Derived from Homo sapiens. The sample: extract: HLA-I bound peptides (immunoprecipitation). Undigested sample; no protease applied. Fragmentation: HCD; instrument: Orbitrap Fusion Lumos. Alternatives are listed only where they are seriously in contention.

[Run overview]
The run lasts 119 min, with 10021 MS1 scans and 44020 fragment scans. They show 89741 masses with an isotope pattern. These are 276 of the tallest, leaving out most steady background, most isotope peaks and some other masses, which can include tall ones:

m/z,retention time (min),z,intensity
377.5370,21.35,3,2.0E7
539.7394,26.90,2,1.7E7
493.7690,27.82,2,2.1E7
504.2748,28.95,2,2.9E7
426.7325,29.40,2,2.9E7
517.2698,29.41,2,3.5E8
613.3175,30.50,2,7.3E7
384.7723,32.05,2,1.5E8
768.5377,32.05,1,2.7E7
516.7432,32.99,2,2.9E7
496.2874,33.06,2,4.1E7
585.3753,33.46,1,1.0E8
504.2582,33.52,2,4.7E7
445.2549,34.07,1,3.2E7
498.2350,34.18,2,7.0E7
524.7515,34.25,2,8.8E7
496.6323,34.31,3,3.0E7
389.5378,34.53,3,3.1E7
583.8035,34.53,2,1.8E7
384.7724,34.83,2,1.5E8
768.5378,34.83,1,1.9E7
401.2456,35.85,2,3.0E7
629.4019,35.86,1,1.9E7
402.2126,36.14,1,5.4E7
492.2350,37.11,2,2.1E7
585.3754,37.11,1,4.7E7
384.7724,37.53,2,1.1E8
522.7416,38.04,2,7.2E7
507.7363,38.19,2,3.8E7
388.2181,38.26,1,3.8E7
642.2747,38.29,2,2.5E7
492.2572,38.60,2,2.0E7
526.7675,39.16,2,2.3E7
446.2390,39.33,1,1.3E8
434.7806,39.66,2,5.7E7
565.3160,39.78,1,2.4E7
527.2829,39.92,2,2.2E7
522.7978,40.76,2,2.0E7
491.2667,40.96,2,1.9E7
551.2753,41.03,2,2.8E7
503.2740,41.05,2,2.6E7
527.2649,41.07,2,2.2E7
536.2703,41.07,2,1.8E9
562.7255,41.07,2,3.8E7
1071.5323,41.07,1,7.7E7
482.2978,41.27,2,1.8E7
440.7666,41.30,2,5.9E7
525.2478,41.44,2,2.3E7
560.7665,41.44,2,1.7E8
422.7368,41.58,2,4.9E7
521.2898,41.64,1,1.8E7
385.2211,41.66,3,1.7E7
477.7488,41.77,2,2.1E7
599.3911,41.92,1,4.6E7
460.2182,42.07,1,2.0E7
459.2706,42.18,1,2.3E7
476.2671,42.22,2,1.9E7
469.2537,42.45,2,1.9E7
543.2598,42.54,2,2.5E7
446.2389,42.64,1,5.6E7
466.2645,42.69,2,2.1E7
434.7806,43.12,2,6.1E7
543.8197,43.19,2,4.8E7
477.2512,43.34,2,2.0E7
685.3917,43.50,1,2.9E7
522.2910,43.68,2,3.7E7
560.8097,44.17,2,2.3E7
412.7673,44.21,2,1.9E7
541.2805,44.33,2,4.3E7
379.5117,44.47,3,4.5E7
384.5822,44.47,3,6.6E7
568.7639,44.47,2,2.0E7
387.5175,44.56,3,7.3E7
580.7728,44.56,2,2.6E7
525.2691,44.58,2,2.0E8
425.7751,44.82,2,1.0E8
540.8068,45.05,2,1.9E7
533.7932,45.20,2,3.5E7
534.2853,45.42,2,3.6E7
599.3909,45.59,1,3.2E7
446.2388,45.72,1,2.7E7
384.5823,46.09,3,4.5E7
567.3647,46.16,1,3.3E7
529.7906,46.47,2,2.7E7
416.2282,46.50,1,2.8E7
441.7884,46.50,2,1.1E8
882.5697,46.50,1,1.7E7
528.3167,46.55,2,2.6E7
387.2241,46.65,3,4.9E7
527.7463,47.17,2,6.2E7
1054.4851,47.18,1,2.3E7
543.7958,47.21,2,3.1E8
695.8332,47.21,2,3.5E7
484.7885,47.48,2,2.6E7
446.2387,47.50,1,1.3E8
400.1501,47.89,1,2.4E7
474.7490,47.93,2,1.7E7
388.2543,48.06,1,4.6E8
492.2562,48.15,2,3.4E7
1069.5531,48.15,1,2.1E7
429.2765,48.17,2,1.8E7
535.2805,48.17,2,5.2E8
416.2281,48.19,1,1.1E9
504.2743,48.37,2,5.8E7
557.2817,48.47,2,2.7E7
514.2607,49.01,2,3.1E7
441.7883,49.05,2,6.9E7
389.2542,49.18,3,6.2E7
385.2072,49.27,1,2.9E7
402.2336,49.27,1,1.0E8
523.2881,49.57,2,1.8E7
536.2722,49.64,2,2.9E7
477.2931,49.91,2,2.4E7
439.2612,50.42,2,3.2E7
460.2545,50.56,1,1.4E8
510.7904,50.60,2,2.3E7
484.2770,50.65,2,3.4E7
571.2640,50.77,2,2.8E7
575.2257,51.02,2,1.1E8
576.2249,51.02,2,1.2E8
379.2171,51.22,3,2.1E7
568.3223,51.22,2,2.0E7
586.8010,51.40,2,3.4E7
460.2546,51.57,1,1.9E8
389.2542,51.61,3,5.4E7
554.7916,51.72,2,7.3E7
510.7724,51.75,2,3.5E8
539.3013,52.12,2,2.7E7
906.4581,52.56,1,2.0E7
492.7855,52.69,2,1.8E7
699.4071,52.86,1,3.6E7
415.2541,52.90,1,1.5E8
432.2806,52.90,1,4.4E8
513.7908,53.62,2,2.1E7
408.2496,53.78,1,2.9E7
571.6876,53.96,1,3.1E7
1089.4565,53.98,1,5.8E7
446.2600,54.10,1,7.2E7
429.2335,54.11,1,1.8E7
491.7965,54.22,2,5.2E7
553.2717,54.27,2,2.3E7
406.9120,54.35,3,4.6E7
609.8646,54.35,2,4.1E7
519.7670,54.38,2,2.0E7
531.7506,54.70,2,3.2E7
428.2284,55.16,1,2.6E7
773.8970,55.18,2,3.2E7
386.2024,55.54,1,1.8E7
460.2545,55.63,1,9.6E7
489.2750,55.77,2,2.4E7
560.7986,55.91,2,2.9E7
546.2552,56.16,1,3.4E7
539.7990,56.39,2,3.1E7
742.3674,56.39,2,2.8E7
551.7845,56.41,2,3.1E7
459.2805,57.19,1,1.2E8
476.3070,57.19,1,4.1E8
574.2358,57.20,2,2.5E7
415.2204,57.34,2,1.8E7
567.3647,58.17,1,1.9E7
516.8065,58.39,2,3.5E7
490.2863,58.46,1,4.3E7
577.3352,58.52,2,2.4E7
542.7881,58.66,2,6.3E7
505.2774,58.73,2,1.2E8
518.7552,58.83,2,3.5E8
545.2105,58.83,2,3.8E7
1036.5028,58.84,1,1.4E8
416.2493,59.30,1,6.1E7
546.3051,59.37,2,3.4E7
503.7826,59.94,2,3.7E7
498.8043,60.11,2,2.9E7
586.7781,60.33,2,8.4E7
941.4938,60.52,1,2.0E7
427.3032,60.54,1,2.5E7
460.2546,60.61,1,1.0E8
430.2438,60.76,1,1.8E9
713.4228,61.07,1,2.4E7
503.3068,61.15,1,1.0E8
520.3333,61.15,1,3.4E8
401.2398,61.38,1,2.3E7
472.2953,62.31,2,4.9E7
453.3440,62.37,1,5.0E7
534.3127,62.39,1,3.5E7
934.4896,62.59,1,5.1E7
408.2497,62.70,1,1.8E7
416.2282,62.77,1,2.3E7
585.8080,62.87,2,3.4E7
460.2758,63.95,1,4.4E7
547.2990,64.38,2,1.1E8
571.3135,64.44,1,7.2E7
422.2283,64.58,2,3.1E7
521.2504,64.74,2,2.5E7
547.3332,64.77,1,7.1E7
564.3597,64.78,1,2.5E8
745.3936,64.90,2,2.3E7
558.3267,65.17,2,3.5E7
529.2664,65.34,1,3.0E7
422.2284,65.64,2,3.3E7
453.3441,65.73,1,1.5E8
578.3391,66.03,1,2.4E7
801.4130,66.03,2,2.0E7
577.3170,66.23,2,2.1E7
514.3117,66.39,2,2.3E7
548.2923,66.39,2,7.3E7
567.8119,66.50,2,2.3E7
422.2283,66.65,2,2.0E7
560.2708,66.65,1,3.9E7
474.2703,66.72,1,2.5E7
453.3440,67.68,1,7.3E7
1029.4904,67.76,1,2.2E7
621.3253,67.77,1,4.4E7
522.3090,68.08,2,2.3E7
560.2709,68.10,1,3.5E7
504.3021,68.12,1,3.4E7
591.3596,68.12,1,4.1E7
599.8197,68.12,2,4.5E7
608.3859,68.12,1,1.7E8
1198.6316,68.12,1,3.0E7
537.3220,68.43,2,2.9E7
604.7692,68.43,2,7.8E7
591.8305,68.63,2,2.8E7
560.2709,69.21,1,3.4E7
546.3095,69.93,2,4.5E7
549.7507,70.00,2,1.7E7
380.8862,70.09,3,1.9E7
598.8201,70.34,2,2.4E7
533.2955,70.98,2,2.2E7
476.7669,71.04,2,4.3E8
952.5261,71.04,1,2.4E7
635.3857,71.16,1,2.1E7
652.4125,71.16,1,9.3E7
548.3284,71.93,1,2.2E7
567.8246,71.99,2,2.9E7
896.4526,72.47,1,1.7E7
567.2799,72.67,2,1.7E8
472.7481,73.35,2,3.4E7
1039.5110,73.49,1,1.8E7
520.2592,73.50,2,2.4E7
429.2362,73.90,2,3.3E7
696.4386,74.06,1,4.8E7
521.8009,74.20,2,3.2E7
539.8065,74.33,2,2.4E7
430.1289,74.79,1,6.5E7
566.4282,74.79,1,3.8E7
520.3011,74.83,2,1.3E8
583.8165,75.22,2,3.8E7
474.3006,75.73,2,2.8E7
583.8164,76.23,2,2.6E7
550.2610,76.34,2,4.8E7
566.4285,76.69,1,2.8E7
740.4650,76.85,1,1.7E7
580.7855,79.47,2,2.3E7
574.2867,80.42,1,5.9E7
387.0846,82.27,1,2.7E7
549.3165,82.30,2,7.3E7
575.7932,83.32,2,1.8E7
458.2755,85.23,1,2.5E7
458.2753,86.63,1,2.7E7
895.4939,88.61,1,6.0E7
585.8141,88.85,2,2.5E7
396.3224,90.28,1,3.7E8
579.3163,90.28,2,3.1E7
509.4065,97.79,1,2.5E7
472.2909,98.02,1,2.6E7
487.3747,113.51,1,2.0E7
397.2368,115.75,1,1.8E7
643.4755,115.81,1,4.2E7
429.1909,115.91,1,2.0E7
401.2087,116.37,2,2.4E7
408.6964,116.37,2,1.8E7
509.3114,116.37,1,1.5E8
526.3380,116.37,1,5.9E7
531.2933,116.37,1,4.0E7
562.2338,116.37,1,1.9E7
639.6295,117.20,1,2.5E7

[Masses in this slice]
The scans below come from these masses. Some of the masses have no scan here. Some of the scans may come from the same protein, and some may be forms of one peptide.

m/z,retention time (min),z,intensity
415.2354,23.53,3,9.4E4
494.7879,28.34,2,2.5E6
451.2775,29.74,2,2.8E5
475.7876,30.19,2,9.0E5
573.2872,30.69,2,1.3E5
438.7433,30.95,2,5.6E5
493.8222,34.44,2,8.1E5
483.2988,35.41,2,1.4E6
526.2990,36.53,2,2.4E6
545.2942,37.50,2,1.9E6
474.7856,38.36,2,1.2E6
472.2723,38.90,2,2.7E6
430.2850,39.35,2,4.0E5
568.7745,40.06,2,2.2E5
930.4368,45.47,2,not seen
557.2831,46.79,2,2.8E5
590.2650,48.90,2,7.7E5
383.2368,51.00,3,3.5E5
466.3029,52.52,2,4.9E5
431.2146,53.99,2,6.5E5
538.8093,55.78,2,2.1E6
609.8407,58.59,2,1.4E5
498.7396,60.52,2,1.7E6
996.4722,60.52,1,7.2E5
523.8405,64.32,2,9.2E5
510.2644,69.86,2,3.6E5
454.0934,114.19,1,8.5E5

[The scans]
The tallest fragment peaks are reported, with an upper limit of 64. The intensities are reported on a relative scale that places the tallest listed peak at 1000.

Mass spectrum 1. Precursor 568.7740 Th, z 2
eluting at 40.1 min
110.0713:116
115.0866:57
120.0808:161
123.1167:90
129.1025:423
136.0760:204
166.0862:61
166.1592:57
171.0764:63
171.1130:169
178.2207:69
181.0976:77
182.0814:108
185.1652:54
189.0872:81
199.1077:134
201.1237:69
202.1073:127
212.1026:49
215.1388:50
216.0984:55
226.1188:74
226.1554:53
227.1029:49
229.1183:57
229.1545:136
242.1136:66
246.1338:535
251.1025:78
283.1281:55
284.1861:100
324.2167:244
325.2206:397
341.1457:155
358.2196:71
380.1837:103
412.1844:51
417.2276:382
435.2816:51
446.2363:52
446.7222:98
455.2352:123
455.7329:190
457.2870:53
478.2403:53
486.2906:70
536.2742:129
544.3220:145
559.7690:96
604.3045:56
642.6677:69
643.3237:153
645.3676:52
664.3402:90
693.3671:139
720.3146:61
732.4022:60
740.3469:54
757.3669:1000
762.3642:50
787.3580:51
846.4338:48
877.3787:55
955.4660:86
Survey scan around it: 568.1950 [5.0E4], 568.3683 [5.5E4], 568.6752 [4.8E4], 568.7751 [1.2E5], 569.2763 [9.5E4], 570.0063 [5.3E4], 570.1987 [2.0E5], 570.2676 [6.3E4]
ID: RLM[+15.9949]PENPTY
Confidence in the match: 99%
Labelled peaks: 182.08 (y1 +Y) | 283.13 (y2 +T) | 380.18 (y3 +P) | 720.31 (y6 +PEN) | 417.23 (b3 +RLM[+15.9949]) | 643.32 (b5 +PE) | 757.37 (b6 +N) | 955.47 (b8 +PT) | 478.24 (b8++) | 693.37 (b6-CH4SO) | 740.35 (b6-NH3) | 559.77 (p-H2O++) | 341.15 (internal-PEN) | 136.08 (imm Y)

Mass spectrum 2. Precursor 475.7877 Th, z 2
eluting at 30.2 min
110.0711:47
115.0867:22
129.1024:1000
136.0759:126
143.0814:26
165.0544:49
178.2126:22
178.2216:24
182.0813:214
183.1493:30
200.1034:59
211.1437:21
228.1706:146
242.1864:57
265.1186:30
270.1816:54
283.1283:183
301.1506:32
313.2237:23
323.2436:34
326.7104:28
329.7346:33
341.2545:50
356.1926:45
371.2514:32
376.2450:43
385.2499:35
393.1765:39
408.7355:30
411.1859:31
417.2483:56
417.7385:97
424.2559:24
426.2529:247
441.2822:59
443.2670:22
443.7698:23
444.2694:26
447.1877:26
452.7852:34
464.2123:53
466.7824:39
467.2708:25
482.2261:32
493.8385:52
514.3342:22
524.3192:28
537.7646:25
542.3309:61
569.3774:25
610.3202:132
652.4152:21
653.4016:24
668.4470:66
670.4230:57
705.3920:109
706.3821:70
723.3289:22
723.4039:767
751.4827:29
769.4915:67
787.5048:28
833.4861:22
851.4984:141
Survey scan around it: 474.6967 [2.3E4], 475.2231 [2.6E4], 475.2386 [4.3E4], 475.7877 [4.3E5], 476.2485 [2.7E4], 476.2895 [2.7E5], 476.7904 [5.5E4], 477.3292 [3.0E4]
ID: VKLKAQTY
Confidence in the match: 99%
Labelled peaks: 182.08 (y1 +Y) | 283.13 (y2 +T) | 411.19 (y3 +Q) | 482.23 (y4 +A) | 610.32 (y5 +K) | 723.40 (y6 +L) | 851.50 (y7 +K) | 426.25 (y7++) | 228.17 (b2 +VK) | 341.25 (b3 +L) | 668.45 (b6 +KAQ) | 769.49 (b7 +T) | 385.25 (b7++) | 265.12 (y2-H2O) | 393.18 (y3-H2O) | 464.21 (y4-H2O) | 705.39 (y6-H2O) | 706.38 (y6-NH3) | 833.49 (y7-H2O) | 417.25 (y7-H2O++) | 417.74 (y7-NH3++) | 211.14 (b2-NH3) | 323.24 (b3-H2O) | 751.48 (b7-H2O) | 376.25 (b7-H2O++) | 466.78 (p-H2O++) | 467.27 (p-NH3++) | 200.10 (internal-AQ) | 242.19 (internal-KL) | 301.15 (internal-AQT) | 313.22 (internal-LKA) | 441.28 (internal-LKAQ) | 136.08 (imm Y)

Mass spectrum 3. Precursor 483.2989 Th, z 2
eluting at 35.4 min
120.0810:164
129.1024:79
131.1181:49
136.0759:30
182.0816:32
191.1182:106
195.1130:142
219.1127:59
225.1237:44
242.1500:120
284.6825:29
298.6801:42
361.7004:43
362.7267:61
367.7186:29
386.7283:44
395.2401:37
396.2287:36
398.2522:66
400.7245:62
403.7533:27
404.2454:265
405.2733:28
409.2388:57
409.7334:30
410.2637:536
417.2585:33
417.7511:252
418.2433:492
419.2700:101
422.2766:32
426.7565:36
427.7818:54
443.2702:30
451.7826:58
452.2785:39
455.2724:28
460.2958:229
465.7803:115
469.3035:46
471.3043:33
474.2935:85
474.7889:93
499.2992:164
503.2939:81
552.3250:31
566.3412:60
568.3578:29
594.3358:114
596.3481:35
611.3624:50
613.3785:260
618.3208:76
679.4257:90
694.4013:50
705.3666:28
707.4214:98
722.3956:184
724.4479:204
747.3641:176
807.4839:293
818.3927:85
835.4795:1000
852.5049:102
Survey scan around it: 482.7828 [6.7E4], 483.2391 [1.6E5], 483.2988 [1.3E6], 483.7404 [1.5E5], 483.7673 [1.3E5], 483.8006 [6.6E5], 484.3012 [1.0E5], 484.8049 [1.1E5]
ID: IQKEAKHL-[-0.9840]
Confidence in the match: 70%
Alternative assignments: something unlisted (confidence 30%)
Labelled peaks: 131.12 (y1 +L-[-0.9840]) | 596.35 (y5) | 298.68 (y5++) | 724.45 (y6 +K) | 362.73 (y6++) | 852.50 (y7 +Q) | 426.76 (y7++) | 242.15 (b2 +IQ) | 835.48 (b7) | 418.24 (b7++) | 707.42 (y6-NH3) | 417.75 (y7-H2O++) | 225.12 (b2-NH3) | 409.24 (b7-H2O++) | 409.73 (b7-NH3++) | 807.48 (a7) | 474.29 (p-H2O++) | 474.79 (p-NH3++)

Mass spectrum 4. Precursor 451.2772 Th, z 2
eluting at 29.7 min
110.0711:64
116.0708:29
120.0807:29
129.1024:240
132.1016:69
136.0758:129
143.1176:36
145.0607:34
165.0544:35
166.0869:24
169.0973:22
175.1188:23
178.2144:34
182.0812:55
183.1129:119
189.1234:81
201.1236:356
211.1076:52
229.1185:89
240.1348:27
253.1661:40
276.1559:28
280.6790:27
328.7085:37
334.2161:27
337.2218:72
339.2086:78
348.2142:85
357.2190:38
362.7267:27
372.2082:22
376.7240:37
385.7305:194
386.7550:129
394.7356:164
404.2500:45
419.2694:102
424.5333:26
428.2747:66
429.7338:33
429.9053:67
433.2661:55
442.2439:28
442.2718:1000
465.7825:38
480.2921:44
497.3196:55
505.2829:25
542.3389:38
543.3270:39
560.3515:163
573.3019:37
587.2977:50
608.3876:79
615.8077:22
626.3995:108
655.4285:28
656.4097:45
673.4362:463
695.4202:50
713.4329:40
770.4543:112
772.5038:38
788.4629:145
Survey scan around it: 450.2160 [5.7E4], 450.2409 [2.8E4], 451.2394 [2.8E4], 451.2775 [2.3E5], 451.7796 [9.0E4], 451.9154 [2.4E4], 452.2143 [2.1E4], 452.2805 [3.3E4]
ID: EVIRKSGL
Confidence in the match: 99%
Labelled peaks: 132.10 (y1 +L) | 189.12 (y2 +G) | 276.16 (y3 +S) | 404.25 (y4 +K) | 560.35 (y5 +R) | 280.68 (y5++) | 673.44 (y6 +I) | 337.22 (y6++) | 772.50 (y7 +V) | 386.76 (y7++) | 229.12 (b2 +EV) | 626.40 (b5 +IRK) | 713.43 (b6 +S) | 357.22 (b6++) | 770.45 (b7 +G) | 385.73 (b7++) | 542.34 (y5-H2O) | 543.33 (y5-NH3) | 655.43 (y6-H2O) | 656.41 (y6-NH3) | 328.71 (y6-NH3++) | 211.11 (b2-H2O) | 480.29 (b4-H2O) | 608.39 (b5-H2O) | 695.42 (b6-H2O) | 348.21 (b6-H2O++) | 376.72 (b7-H2O++) | 201.12 (a2) | 442.27 (p-H2O++) | 145.06 (internal-SG)

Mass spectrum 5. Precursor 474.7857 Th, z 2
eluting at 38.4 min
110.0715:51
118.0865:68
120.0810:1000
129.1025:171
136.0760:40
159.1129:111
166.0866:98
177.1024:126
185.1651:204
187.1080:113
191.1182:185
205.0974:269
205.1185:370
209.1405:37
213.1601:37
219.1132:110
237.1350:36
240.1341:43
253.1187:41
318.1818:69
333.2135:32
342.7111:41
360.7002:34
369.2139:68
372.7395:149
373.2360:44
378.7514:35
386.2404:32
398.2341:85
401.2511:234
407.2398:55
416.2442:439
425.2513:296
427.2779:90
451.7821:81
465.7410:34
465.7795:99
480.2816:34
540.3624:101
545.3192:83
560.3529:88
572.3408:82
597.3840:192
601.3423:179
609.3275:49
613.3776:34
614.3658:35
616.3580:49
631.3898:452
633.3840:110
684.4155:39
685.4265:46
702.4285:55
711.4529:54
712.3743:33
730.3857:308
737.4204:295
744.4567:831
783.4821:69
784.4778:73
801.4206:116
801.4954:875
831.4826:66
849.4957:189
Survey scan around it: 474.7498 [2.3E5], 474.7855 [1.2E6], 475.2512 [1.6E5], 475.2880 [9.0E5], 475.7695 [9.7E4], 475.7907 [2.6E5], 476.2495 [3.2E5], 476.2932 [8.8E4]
ID: FGLARAKSV
Confidence in the match: 99%
Labelled peaks: 118.09 (y1 +V) | 205.12 (y2 +S) | 333.21 (y3 +K) | 560.35 (y5 +RA) | 631.39 (y6 +A) | 372.74 (y7++ +L) | 801.50 (y8 +G) | 401.25 (y8++) | 205.10 (b2 +FG) | 318.18 (b3 +L) | 545.32 (b5 +AR) | 616.36 (b6 +A) | 744.46 (b7 +K) | 831.48 (b8 +S) | 416.24 (b8++) | 187.11 (y2-H2O) | 386.24 (y4-H2O) | 613.38 (y6-H2O) | 614.37 (y6-NH3) | 783.48 (y8-H2O) | 407.24 (b8-H2O++) | 177.10 (a2) | 465.78 (p-H2O++) | 427.28 (internal-ARAK) | 120.08 (imm F)

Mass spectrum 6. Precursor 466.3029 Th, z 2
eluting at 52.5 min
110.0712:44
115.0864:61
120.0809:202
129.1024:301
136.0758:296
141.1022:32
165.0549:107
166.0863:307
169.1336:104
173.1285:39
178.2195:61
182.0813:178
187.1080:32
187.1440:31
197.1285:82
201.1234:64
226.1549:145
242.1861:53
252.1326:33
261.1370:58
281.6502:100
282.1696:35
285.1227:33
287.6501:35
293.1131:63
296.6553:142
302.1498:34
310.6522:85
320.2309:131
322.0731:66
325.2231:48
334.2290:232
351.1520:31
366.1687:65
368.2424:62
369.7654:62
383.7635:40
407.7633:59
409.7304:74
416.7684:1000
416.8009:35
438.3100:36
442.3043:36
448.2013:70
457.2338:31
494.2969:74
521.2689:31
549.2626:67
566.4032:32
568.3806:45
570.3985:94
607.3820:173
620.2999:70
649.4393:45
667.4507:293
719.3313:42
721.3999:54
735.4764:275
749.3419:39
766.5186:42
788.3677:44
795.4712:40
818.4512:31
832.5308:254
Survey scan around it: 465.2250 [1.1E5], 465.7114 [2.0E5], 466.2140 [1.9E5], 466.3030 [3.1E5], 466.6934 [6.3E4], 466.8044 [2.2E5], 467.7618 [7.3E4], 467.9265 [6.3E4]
ID: VPKLKTVF
Confidence in the match: 99%
Labelled peaks: 166.09 (y1 +F) | 494.30 (y4 +KTV) | 607.38 (y5 +L) | 735.48 (y6 +K) | 368.24 (y6++) | 832.53 (y7 +P) | 416.77 (y7++) | 197.13 (b2 +VP) | 325.22 (b3 +K) | 438.31 (b4 +L) | 566.40 (b5 +K) | 667.45 (b6 +T) | 334.23 (b6++) | 766.52 (b7 +V) | 383.76 (b7++) | 407.76 (y7-H2O++) | 649.44 (b6-H2O) | 169.13 (a2) | 173.13 (internal-TV-CO) | 201.12 (internal-TV) | 226.15 (internal-PK) | 242.19 (internal-KL) | 442.30 (internal-LKTV) | 568.38 (internal-PKLKT) | 120.08 (imm F)

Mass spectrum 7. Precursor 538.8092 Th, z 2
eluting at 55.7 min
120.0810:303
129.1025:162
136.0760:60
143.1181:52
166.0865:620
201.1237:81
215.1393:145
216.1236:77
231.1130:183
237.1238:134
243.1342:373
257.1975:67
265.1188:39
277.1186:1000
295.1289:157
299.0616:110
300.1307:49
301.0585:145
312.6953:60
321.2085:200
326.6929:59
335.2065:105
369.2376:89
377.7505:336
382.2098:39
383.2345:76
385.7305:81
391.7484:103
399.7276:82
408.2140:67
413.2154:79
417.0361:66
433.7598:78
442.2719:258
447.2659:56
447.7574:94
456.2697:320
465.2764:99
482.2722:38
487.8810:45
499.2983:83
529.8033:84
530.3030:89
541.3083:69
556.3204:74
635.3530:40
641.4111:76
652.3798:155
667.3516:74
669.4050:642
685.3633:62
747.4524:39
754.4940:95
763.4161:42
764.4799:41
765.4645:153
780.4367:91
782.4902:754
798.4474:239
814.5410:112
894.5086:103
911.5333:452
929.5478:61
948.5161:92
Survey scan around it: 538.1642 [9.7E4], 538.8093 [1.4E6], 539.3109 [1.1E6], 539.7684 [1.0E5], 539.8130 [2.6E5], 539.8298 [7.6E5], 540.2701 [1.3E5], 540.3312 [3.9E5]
ID: KKNQGILEF
Confidence in the match: 99%
Labelled peaks: 166.09 (y1 +F) | 295.13 (y2 +E) | 408.21 (y3 +L) | 948.52 (y8) | 257.20 (b2 +KK) | 499.30 (b4 +NQ) | 556.32 (b5 +G) | 669.41 (b6 +I) | 335.21 (b6++) | 782.49 (b7 +L) | 391.75 (b7++) | 911.53 (b8 +E) | 456.27 (b8++) | 277.12 (y2-H2O) | 482.27 (b4-NH3) | 652.38 (b6-NH3) | 326.69 (b6-NH3++) | 764.48 (b7-H2O) | 765.46 (b7-NH3) | 383.23 (b7-NH3++) | 894.51 (b8-NH3) | 447.27 (b8-H2O++) | 447.76 (b8-NH3++) | 641.41 (a6) | 754.49 (a7) | 529.80 (p-H2O++) | 215.14 (internal-LE-CO) | 243.13 (internal-LE) | 300.13 (internal-NQG) | 413.22 (internal-NQGI) | 120.08 (imm F) | 530.30 (p-H2O++ 13C)

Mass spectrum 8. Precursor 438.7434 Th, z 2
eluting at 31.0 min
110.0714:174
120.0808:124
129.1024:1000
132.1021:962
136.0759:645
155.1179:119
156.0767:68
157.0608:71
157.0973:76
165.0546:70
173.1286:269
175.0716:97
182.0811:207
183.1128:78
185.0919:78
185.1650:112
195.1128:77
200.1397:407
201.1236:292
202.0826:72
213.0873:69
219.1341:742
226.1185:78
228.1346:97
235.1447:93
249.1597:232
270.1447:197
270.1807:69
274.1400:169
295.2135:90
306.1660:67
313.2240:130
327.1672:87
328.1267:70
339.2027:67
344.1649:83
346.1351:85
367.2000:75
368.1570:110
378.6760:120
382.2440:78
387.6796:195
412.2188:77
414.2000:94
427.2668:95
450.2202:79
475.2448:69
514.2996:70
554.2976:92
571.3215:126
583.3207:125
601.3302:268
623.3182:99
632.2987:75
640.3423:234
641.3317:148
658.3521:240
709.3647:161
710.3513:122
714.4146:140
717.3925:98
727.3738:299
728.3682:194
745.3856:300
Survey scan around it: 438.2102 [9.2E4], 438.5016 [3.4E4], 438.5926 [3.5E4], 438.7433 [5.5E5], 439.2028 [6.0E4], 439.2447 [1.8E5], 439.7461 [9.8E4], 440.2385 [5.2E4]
ID: AKINSGSSL
Confidence in the match: 99%
Labelled peaks: 132.10 (y1 +L) | 219.13 (y2 +S) | 306.17 (y3 +S) | 450.22 (y5 +SG) | 200.14 (b2 +AK) | 313.22 (b3 +I) | 427.27 (b4 +N) | 514.30 (b5 +S) | 571.32 (b6 +G) | 658.35 (b7 +S) | 745.39 (b8 +S) | 201.12 (y2-H2O) | 183.11 (b2-NH3) | 295.21 (b3-H2O) | 554.30 (b6-NH3) | 640.34 (b7-H2O) | 641.33 (b7-NH3) | 727.37 (b8-H2O) | 717.39 (a8) | 157.06 (internal-SS-H2O) | 175.07 (internal-SS) | 202.08 (internal-NS) | 228.13 (internal-IN) | 346.14 (internal-NSGS)

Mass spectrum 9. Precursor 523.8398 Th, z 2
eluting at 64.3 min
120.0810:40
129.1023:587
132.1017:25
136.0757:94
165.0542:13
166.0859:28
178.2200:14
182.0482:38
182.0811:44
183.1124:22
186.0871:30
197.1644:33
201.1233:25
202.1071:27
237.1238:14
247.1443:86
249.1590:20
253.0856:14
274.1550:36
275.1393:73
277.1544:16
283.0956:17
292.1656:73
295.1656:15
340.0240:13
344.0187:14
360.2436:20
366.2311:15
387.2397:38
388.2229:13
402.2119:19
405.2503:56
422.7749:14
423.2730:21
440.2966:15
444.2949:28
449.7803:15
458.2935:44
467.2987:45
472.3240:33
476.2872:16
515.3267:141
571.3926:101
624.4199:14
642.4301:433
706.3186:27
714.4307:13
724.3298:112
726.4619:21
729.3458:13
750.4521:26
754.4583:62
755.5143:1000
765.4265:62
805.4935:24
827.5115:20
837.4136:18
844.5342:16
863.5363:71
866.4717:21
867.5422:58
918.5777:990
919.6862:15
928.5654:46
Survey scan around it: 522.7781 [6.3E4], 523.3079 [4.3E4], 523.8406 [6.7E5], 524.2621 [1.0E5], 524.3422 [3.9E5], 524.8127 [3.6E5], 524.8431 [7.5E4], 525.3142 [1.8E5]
ID: KYLAVRLAL
Confidence in the match: 99%
Labelled peaks: 132.10 (y1 +L) | 472.32 (y4 +RLA) | 571.39 (y5 +V) | 642.43 (y6 +A) | 755.51 (y7 +L) | 918.58 (y8 +Y) | 292.17 (b2 +KY) | 405.25 (b3 +L) | 476.29 (b4 +A) | 366.23 (b6++ +VR) | 844.53 (b7 +L) | 422.77 (b7++) | 458.29 (b8++ +A) | 274.16 (b2-H2O) | 275.14 (b2-NH3) | 387.24 (b3-H2O) | 388.22 (b3-NH3) | 714.43 (b6-NH3) | 827.51 (b7-NH3) | 449.78 (b8-NH3++) | 515.33 (p-NH3++) | 249.16 (internal-YL-CO) | 277.15 (internal-YL) | 440.30 (internal-LAVR) | 136.08 (imm Y)
Likely also present: GQLVRSILY, 2+, precursor 524.81. Ions: 182.08 (y1) | 186.09 (b2) | 295.17 (y2) | 750.45 (y6) | 754.46 (b7) | 863.54 (y7) | 867.54 (b8)

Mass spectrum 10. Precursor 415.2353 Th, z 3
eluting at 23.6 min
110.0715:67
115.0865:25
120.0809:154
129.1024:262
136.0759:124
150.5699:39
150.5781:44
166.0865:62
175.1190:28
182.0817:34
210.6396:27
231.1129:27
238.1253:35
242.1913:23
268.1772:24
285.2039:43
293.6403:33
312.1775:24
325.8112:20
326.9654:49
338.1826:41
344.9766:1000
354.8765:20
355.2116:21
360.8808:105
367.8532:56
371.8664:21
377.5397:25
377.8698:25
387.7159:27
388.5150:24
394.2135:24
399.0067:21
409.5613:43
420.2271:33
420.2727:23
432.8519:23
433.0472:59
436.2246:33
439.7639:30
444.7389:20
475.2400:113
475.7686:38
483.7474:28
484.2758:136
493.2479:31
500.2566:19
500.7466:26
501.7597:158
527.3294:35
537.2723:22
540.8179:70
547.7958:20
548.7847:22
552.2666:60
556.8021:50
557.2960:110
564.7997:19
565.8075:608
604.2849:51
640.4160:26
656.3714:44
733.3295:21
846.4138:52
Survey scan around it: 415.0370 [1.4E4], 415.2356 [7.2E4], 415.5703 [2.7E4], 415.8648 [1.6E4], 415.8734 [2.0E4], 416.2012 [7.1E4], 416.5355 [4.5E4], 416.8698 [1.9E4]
ID: LKRLEEHRY
Confidence in the match: 99%
Labelled peaks: 182.08 (y1 +Y) | 338.18 (y2 +R) | 475.24 (y3 +H) | 238.13 (y3++) | 604.28 (y4 +E) | 733.33 (y5 +E) | 846.41 (y6 +L) | 501.76 (y7++ +R) | 565.81 (y8++ +K) | 377.54 (y8+++) | 640.42 (b5) | 293.64 (y4-H2O++) | 493.25 (y7-NH3++) | 556.80 (y8-H2O++) | 557.30 (y8-NH3++) | 409.56 (p-NH3+++) | 527.33 (internal-KRLE) | 110.07 (imm H) | 136.08 (imm Y)

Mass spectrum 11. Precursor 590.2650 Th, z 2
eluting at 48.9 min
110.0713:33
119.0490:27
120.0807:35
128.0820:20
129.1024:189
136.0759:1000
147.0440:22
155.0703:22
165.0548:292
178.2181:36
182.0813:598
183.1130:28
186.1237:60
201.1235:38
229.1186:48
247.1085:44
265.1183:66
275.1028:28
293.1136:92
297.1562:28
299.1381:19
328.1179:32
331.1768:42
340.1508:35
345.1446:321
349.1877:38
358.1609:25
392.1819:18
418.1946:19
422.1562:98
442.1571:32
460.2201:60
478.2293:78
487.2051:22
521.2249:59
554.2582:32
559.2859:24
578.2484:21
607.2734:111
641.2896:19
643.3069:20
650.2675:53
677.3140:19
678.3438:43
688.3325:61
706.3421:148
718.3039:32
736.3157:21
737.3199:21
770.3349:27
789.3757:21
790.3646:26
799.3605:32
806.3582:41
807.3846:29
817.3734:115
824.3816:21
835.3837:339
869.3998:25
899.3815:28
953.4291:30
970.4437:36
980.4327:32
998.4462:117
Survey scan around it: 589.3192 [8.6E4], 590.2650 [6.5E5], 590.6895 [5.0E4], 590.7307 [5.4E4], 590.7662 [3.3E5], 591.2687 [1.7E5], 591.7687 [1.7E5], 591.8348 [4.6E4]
ID: GKYEEVEYY
Confidence in the match: 99%
Labelled peaks: 182.08 (y1 +Y) | 345.14 (y2 +Y) | 186.12 (b2 +GK) | 349.19 (b3 +Y) | 478.23 (b4 +E) | 607.27 (b5 +E) | 706.34 (b6 +V) | 835.38 (b7 +E) | 418.19 (b7++) | 998.45 (b8 +Y) | 331.18 (b3-H2O) | 460.22 (b4-H2O) | 688.33 (b6-H2O) | 817.37 (b7-H2O) | 980.43 (b8-H2O) | 678.34 (a6) | 807.38 (a7) | 201.12 (internal-EV-CO) | 229.12 (internal-EV) | 265.12 (internal-YE-CO) | 275.10 (internal-YE-H2O) | 293.11 (internal-YE) | 340.15 (internal-EEV-H2O) | 358.16 (internal-EEV) | 392.18 (internal-VEY) | 422.16 (internal-YEE) | 487.21 (internal-EEVE) | 521.22 (internal-YEEV) | 136.08 (imm Y)

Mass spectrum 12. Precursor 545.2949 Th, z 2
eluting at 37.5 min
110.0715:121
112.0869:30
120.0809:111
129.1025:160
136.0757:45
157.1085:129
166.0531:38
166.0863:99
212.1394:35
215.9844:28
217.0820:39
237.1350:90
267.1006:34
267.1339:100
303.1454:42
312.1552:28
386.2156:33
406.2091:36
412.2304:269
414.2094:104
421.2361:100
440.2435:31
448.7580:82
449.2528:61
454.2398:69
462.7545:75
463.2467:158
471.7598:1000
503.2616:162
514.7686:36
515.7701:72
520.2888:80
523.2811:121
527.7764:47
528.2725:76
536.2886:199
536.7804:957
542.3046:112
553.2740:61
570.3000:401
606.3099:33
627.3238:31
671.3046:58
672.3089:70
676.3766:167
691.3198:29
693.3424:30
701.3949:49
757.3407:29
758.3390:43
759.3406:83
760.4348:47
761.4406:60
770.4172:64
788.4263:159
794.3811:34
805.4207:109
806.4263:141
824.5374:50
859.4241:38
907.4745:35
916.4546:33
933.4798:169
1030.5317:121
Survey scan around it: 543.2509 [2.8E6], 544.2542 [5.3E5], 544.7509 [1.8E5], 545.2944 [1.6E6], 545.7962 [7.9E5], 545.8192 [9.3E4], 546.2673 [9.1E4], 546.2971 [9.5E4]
ID: RQEGVPRTF
Confidence in the match: 99%
Labelled peaks: 166.09 (y1 +F) | 267.13 (y2 +T) | 520.29 (y4 +PR) | 676.38 (y6 +GV) | 805.42 (y7 +E) | 933.48 (y8 +Q) | 414.21 (b3 +RQE) | 570.30 (b5 +GV) | 412.23 (b7++ +PR) | 462.75 (b8++ +T) | 406.21 (y3-NH3) | 503.26 (y4-NH3) | 916.45 (y8-NH3) | 553.27 (b5-NH3) | 806.43 (b7-NH3) | 907.47 (b8-NH3) | 454.24 (b8-NH3++) | 386.22 (a3) | 542.30 (a5) | 536.29 (p-H2O++) | 536.78 (p-NH3++) | 112.09 (imm R-NH3) | 120.08 (imm F)

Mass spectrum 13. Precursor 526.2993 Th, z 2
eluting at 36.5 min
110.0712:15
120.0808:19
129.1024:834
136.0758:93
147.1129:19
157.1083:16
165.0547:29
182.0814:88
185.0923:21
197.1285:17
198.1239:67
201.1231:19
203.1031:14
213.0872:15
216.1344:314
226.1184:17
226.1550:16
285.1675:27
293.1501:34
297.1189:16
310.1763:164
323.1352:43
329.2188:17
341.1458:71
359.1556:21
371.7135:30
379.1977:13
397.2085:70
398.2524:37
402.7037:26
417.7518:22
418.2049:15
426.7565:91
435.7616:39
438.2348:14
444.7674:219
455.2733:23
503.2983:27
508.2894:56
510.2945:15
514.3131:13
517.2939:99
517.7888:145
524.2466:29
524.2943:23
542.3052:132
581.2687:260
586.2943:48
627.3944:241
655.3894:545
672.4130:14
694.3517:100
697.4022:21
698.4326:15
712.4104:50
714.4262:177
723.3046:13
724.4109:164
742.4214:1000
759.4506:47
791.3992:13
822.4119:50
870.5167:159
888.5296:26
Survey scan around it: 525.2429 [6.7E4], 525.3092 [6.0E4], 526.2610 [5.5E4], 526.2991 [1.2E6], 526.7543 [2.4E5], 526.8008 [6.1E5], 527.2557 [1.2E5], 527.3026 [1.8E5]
ID: RQLGSLSKY
Confidence in the match: 99%
Labelled peaks: 182.08 (y1 +Y) | 310.18 (y2 +K) | 397.21 (y3 +S) | 510.29 (y4 +L) | 285.17 (b2 +RQ) | 398.25 (b3 +L) | 455.27 (b4 +G) | 542.31 (b5 +S) | 655.39 (b6 +L) | 742.42 (b7 +S) | 371.71 (b7++) | 870.52 (b8 +K) | 435.76 (b8++) | 293.15 (y2-NH3) | 379.20 (y3-H2O) | 524.29 (b5-H2O) | 724.41 (b7-H2O) | 426.76 (b8-H2O++) | 514.31 (a5) | 627.39 (a6) | 714.43 (a7) | 517.29 (p-H2O++) | 517.79 (p-NH3++) | 198.12 (internal-SK-H2O) | 201.12 (internal-SL) | 216.13 (internal-SK) | 329.22 (internal-LSK) | 136.08 (imm Y)
Likely also present: ETQIGGERY, 2+, precursor 526.75. Ions: 359.16 (b3) | 524.25 (y4) | 581.27 (y5) | 694.35 (y6) | 822.41 (y7)

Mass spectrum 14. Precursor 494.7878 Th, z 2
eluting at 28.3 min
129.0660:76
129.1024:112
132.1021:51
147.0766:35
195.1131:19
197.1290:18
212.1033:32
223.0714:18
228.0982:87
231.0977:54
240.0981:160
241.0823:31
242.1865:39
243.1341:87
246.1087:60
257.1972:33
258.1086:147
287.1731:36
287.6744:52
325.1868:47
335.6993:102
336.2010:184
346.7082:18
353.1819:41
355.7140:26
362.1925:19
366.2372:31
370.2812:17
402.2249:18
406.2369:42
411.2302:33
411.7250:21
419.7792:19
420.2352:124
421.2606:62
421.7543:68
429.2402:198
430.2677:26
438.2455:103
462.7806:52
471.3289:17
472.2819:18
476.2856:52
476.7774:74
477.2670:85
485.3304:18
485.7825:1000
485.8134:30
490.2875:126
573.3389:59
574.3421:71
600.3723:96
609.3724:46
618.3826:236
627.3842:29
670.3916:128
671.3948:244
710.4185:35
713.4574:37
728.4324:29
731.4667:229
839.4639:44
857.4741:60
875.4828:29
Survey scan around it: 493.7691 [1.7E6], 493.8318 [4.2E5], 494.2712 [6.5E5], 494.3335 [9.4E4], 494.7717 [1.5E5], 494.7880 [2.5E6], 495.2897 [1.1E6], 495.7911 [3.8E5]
ID: EQIKKTEL
Confidence in the match: 99%
Labelled peaks: 132.10 (y1 +L) | 362.19 (y3 +TE) | 490.29 (y4 +K) | 618.38 (y5 +K) | 731.47 (y6 +I) | 366.24 (y6++) | 430.27 (y7++ +Q) | 258.11 (b2 +EQ) | 627.38 (b5 +IKK) | 728.43 (b6 +T) | 857.47 (b7 +E) | 429.24 (b7++) | 243.13 (y2-H2O) | 472.28 (y4-H2O) | 600.37 (y5-H2O) | 713.46 (y6-H2O) | 421.26 (y7-H2O++) | 421.75 (y7-NH3++) | 240.10 (b2-H2O) | 241.08 (b2-NH3) | 353.18 (b3-H2O) | 609.37 (b5-H2O) | 710.42 (b6-H2O) | 355.71 (b6-H2O++) | 839.46 (b7-H2O) | 420.24 (b7-H2O++) | 485.78 (p-H2O++) | 231.10 (internal-TE) | 242.19 (internal-IK) | 257.20 (internal-KK) | 370.28 (internal-IKK) | 471.33 (internal-IKKT)

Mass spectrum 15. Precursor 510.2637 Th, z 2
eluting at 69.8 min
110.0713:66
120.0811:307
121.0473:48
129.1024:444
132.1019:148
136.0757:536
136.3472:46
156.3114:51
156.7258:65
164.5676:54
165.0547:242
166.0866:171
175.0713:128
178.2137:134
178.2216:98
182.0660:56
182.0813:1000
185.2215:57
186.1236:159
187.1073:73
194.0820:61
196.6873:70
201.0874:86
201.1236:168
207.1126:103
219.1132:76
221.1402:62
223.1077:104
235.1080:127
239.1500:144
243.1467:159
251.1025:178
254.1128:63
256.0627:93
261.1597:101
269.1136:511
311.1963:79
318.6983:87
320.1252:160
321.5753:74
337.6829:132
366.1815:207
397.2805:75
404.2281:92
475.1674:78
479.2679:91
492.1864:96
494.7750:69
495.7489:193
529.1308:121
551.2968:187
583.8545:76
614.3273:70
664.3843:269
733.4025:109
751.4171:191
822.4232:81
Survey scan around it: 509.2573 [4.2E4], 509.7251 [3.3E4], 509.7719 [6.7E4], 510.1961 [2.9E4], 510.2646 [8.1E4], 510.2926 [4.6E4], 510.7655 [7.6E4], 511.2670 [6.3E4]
ID: GKAFFLSSY
Confidence in the match: 99%
Labelled peaks: 182.08 (y1 +Y) | 269.11 (y2 +S) | 186.12 (b2 +GK) | 404.23 (b4 +AF) | 551.30 (b5 +F) | 664.38 (b6 +L) | 751.42 (b7 +S) | 251.10 (y2-H2O) | 239.15 (b3-H2O) | 733.40 (b7-H2O) | 175.07 (internal-SS) | 201.12 (internal-LS) | 219.11 (internal-AF) | 261.16 (internal-FL) | 366.18 (internal-AFF) | 479.27 (internal-AFFL) | 120.08 (imm F) | 136.08 (imm Y)

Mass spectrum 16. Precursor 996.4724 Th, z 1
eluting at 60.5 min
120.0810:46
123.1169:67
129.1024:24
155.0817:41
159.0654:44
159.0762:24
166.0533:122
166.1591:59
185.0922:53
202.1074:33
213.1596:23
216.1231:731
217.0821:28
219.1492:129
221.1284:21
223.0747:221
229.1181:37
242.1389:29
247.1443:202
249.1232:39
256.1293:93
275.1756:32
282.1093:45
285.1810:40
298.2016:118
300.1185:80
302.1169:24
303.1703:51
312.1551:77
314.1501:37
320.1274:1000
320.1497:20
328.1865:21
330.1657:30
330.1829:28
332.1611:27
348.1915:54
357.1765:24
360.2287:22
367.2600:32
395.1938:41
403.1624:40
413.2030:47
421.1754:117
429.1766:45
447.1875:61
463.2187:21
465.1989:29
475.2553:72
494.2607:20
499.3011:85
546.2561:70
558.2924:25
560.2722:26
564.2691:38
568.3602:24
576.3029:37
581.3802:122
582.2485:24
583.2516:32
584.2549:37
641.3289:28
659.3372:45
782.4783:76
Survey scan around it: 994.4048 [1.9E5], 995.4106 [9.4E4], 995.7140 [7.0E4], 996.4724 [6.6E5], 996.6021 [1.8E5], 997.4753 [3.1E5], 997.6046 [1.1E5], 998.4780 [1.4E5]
ID: FVIDTTPGM[+15.9949]
Confidence in the match: 99%
Labelled peaks: 166.05 (y1 +M[+15.9949]) | 223.07 (y2 +G) | 320.13 (y3 +P) | 421.18 (y4 +T) | 247.14 (b2 +FV) | 360.23 (b3 +I) | 475.26 (b4 +D) | 576.30 (b5 +T) | 159.08 (y2-CH4SO) | 256.13 (y3-CH4SO) | 302.12 (y3-H2O) | 357.18 (y4-CH4SO) | 403.16 (y4-H2O) | 558.29 (b5-H2O) | 659.34 (b6-H2O) | 219.15 (a2) | 155.08 (internal-PG) | 213.16 (internal-VI) | 217.08 (internal-DT) | 229.12 (internal-ID) | 312.16 (internal-IDT-H2O) | 328.19 (internal-VID) | 330.17 (internal-IDT) | 120.08 (imm F)

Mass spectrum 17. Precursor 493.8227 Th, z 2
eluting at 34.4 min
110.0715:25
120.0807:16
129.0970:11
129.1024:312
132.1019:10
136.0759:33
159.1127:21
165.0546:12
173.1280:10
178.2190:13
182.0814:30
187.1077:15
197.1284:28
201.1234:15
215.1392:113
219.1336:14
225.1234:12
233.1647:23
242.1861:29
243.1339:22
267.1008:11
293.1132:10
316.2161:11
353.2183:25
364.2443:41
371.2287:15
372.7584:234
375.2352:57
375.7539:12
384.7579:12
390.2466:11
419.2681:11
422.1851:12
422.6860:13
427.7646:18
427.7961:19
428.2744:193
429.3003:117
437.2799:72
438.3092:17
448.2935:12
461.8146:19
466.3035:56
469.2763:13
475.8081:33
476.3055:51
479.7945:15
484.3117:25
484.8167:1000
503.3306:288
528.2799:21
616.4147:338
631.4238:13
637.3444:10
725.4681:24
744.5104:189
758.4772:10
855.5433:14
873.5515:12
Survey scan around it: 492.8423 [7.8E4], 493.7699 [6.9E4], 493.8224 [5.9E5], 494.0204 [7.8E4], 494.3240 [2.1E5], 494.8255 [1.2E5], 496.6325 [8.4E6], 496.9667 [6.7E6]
ID: ELKIKRSL
Confidence in the match: 99%
Labelled peaks: 132.10 (y1 +L) | 219.13 (y2 +S) | 375.24 (y3 +R) | 503.33 (y4 +K) | 616.41 (y5 +I) | 744.51 (y6 +K) | 372.76 (y6++) | 429.30 (y7++ +L) | 243.13 (b2 +EL) | 371.23 (b3 +K) | 484.31 (b4 +I) | 384.76 (b6++ +KR) | 855.54 (b7 +S) | 428.27 (b7++) | 201.12 (y2-H2O) | 364.24 (y6-NH3++) | 225.12 (b2-H2O) | 353.22 (b3-H2O) | 466.30 (b4-H2O) | 375.75 (b6-H2O++) | 419.27 (b7-H2O++) | 215.14 (a2) | 484.82 (p-H2O++) | 242.19 (internal-LK)

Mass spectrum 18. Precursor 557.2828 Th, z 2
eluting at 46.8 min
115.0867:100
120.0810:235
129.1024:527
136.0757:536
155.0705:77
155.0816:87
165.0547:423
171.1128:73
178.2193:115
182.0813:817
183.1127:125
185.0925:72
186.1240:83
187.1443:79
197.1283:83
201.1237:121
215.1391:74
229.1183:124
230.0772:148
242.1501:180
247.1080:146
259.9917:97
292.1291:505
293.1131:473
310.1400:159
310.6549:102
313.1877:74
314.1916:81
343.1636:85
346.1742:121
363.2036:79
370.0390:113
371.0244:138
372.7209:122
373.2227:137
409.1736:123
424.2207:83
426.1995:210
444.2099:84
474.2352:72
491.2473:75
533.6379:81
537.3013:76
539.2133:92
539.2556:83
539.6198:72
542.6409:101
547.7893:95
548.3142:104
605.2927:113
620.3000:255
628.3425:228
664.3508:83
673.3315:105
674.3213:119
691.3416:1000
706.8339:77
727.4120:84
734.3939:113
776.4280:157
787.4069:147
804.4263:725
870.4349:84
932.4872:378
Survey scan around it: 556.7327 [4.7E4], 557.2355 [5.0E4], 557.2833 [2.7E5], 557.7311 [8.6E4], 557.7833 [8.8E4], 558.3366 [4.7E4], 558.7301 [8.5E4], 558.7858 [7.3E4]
ID: KAYEQALQY
Confidence in the match: 99%
Labelled peaks: 182.08 (y1 +Y) | 310.14 (y2 +Q) | 363.20 (b3 +KAY) | 620.30 (b5 +EQ) | 310.65 (b5++) | 691.34 (b6 +A) | 346.17 (b6++) | 804.43 (b7 +L) | 932.49 (b8 +Q) | 292.13 (y2-H2O) | 293.11 (y2-NH3) | 605.29 (y5-NH3) | 183.11 (b2-NH3) | 474.24 (b4-H2O) | 673.33 (b6-H2O) | 674.32 (b6-NH3) | 787.41 (b7-NH3) | 776.43 (a7) | 242.15 (internal-LQ) | 313.19 (internal-QAL) | 136.08 (imm Y)

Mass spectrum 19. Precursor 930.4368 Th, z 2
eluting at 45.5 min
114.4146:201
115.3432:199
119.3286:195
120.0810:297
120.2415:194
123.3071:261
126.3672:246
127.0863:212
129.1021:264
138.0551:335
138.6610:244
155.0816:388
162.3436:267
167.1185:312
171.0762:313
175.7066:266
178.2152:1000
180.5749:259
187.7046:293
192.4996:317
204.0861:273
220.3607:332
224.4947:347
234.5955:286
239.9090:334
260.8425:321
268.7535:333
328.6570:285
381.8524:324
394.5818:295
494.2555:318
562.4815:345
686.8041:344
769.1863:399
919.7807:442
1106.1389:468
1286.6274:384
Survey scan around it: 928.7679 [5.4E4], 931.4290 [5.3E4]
ID: no confident match

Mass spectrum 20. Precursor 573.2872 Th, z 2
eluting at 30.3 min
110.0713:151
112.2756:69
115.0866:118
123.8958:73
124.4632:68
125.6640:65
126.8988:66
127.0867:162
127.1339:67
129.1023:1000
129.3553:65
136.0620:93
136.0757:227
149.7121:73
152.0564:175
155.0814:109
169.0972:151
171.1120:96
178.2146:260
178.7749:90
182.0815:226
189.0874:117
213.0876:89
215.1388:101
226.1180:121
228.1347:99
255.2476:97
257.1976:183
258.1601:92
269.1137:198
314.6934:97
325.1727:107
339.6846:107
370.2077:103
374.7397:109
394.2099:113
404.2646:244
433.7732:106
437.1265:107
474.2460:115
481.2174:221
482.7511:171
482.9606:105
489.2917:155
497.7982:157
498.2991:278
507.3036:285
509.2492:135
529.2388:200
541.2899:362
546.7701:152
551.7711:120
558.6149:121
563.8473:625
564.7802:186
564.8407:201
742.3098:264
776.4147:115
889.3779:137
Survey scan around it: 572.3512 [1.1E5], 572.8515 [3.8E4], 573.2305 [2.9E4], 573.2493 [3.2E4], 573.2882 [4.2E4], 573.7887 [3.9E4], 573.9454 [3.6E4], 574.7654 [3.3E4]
ID: KKFPQM[+15.9949]TSY
Confidence in the match: 99%
Labelled peaks: 182.08 (y1 +Y) | 269.11 (y2 +S) | 742.31 (y6) | 889.38 (y7 +F) | 257.20 (b2 +KK) | 404.26 (b3 +F) | 776.41 (b6 +PQM[+15.9949]) | 482.75 (b8++ +TS) | 541.29 (p-CH4SO++) | 564.78 (p-NH3++) | 136.08 (imm Y)

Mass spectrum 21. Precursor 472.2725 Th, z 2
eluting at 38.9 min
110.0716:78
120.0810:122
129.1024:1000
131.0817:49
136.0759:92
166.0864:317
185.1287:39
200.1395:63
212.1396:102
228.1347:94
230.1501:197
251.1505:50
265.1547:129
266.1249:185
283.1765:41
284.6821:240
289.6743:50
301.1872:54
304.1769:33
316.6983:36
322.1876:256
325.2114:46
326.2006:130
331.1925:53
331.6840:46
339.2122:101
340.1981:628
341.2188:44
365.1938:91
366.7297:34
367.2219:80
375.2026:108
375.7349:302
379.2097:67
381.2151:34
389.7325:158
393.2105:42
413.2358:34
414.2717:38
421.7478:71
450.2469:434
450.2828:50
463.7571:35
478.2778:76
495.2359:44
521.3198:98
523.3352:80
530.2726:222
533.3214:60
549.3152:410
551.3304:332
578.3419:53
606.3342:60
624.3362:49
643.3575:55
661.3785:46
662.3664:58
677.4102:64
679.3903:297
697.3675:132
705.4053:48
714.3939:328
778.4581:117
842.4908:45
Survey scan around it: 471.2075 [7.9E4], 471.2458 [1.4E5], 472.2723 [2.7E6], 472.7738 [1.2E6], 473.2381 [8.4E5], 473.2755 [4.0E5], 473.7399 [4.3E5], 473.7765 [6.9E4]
ID: TKALHQVF
Confidence in the match: 99%
Labelled peaks: 166.09 (y1 +F) | 265.15 (y2 +V) | 393.21 (y3 +Q) | 530.27 (y4 +H) | 643.36 (y5 +L) | 714.39 (y6 +A) | 842.49 (y7 +K) | 421.75 (y7++) | 230.15 (b2 +TK) | 301.19 (b3 +A) | 414.27 (b4 +L) | 551.33 (b5 +H) | 679.39 (b6 +Q) | 340.20 (b6++) | 778.46 (b7 +V) | 389.73 (b7++) | 375.20 (y3-H2O) | 697.37 (y6-NH3) | 413.24 (y7-NH3++) | 212.14 (b2-H2O) | 283.18 (b3-H2O) | 533.32 (b5-H2O) | 661.38 (b6-H2O) | 662.37 (b6-NH3) | 331.19 (b6-H2O++) | 331.68 (b6-NH3++) | 381.22 (b7-NH3++) | 523.34 (a5) | 463.76 (p-NH3++) | 185.13 (internal-AL) | 200.14 (internal-KA) | 228.13 (internal-QV) | 251.15 (internal-LH) | 266.12 (internal-HQ) | 322.19 (internal-ALH) | 365.19 (internal-HQV) | 379.21 (internal-LHQ) | 450.25 (internal-ALHQ) | 450.28 (internal-KALH) | 478.28 (internal-LHQV) | 110.07 (imm H) | 120.08 (imm F)

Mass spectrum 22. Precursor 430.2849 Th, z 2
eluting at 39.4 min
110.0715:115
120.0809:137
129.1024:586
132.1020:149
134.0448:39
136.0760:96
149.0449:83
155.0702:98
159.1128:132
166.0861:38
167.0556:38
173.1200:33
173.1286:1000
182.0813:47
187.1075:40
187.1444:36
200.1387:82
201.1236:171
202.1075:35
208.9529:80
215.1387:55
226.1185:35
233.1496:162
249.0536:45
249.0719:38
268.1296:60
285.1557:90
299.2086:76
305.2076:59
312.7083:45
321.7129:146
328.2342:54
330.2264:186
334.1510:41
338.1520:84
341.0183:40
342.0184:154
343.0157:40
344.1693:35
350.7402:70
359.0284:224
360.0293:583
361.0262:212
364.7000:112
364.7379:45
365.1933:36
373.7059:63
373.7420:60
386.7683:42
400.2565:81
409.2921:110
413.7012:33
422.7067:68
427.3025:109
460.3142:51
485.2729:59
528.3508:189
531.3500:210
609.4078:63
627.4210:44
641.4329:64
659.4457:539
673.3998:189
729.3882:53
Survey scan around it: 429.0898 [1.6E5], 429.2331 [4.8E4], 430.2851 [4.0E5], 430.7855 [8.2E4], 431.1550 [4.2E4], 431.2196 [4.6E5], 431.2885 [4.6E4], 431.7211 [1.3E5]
ID: SIKAKVTL
Confidence in the match: 99%
Labelled peaks: 132.10 (y1 +L) | 233.15 (y2 +T) | 460.31 (y4 +KV) | 531.35 (y5 +A) | 659.45 (y6 +K) | 330.23 (y6++) | 386.77 (y7++ +I) | 201.12 (b2 +SI) | 400.26 (b4 +KA) | 528.35 (b5 +K) | 627.42 (b6 +V) | 364.74 (b7++ +T) | 215.14 (y2-H2O) | 641.43 (y6-H2O) | 321.71 (y6-NH3++) | 609.41 (b6-H2O) | 305.21 (b6-H2O++) | 173.13 (a2) | 200.14 (internal-KA) | 299.21 (internal-AKV) | 328.23 (internal-KAK) | 427.30 (internal-KAKV)

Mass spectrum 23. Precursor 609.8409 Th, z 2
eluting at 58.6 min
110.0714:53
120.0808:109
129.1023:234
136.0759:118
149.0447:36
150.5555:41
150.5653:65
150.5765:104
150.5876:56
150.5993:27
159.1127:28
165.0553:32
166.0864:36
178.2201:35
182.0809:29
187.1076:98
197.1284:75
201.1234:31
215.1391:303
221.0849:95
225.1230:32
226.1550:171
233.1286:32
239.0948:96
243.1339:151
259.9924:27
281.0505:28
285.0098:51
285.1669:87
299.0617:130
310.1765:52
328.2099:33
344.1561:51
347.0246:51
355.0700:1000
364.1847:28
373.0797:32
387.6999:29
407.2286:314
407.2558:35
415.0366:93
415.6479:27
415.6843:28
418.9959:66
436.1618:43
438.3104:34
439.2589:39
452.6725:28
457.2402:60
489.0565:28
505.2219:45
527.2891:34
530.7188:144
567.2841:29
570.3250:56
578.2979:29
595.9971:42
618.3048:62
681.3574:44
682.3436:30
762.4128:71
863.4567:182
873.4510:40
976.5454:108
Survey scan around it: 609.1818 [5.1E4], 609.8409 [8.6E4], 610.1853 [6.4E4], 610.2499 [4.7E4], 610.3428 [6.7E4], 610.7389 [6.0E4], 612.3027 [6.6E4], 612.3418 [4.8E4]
ID: EIITNQIPKY
Confidence in the match: 99%
Labelled peaks: 182.08 (y1 +Y) | 310.18 (y2 +K) | 407.23 (y3 +P) | 762.41 (y6 +NQI) | 863.46 (y7 +T) | 976.55 (y8 +I) | 243.13 (b2 +EI) | 225.12 (b2-H2O) | 439.26 (b4-H2O) | 681.36 (b6-H2O) | 682.34 (b6-NH3) | 215.14 (a2) | 344.16 (internal-TNQ) | 457.24 (internal-ITNQ) | 136.08 (imm Y)

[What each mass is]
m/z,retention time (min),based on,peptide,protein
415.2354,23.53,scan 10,LKRLEEHRY,CEPT1
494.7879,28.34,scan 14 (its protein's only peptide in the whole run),EQIKKTEL,EIF3A (rests on one peptide)
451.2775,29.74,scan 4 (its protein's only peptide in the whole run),EVIRKSGL,MBD2 (rests on one peptide)
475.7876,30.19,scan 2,VKLKAQTY,SEPTIN10
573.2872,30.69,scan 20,KKFPQM[+15.9949]TSY,R3HDM2
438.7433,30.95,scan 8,AKINSGSSL,MARCHF7
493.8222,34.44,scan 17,ELKIKRSL,SEPTIN10 (or a close relative)
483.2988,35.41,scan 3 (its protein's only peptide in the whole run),IQKEAKHL-[-0.9840] (uncertain),"FAM186A, if the peptide is right (rests on one peptide)"
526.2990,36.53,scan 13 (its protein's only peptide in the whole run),RQLGSLSKY,WASF2 (rests on one peptide)
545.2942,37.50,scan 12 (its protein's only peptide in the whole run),RQEGVPRTF,GTF2B (rests on one peptide)
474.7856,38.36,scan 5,FGLARAKSV,CDK18 (or a close relative)
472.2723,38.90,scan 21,TKALHQVF,C2
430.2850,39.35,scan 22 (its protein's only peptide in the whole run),SIKAKVTL,MED1 (rests on one peptide)
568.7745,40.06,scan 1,RLM[+15.9949]PENPTY,LTN1
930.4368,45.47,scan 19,no label,-
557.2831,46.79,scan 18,KAYEQALQY,FOXA1
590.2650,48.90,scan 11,GKYEEVEYY,KLC1
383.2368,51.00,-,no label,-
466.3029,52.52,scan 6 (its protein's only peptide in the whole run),VPKLKTVF,ACAT1 (rests on one peptide)
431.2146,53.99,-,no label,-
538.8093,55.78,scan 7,KKNQGILEF,C2
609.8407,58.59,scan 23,EIITNQIPKY,NR3C1
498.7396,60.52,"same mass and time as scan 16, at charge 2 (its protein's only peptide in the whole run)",FVIDTTPGM[+15.9949],DNTTIP2 (rests on one peptide)
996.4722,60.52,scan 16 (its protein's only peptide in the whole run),FVIDTTPGM[+15.9949],DNTTIP2 (rests on one peptide)
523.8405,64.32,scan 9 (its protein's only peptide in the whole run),KYLAVRLAL,RNF2 (rests on one peptide)
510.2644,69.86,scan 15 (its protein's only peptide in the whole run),GKAFFLSSY,ZNF623 (rests on one peptide)
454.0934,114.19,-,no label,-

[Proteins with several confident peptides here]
- Scans 2 and 17: 2 peptides of Septin-10 (SEPTIN10, Q9P0V9). These scans cover residues 103-110 and 157-164 of its 454 residues. 1 of the peptides could also come from a close relative.
- Scans 7 and 21: 2 peptides of Complement C2 (C2, P06681). These scans cover residues 442-449 and 549-557 of its 752 residues.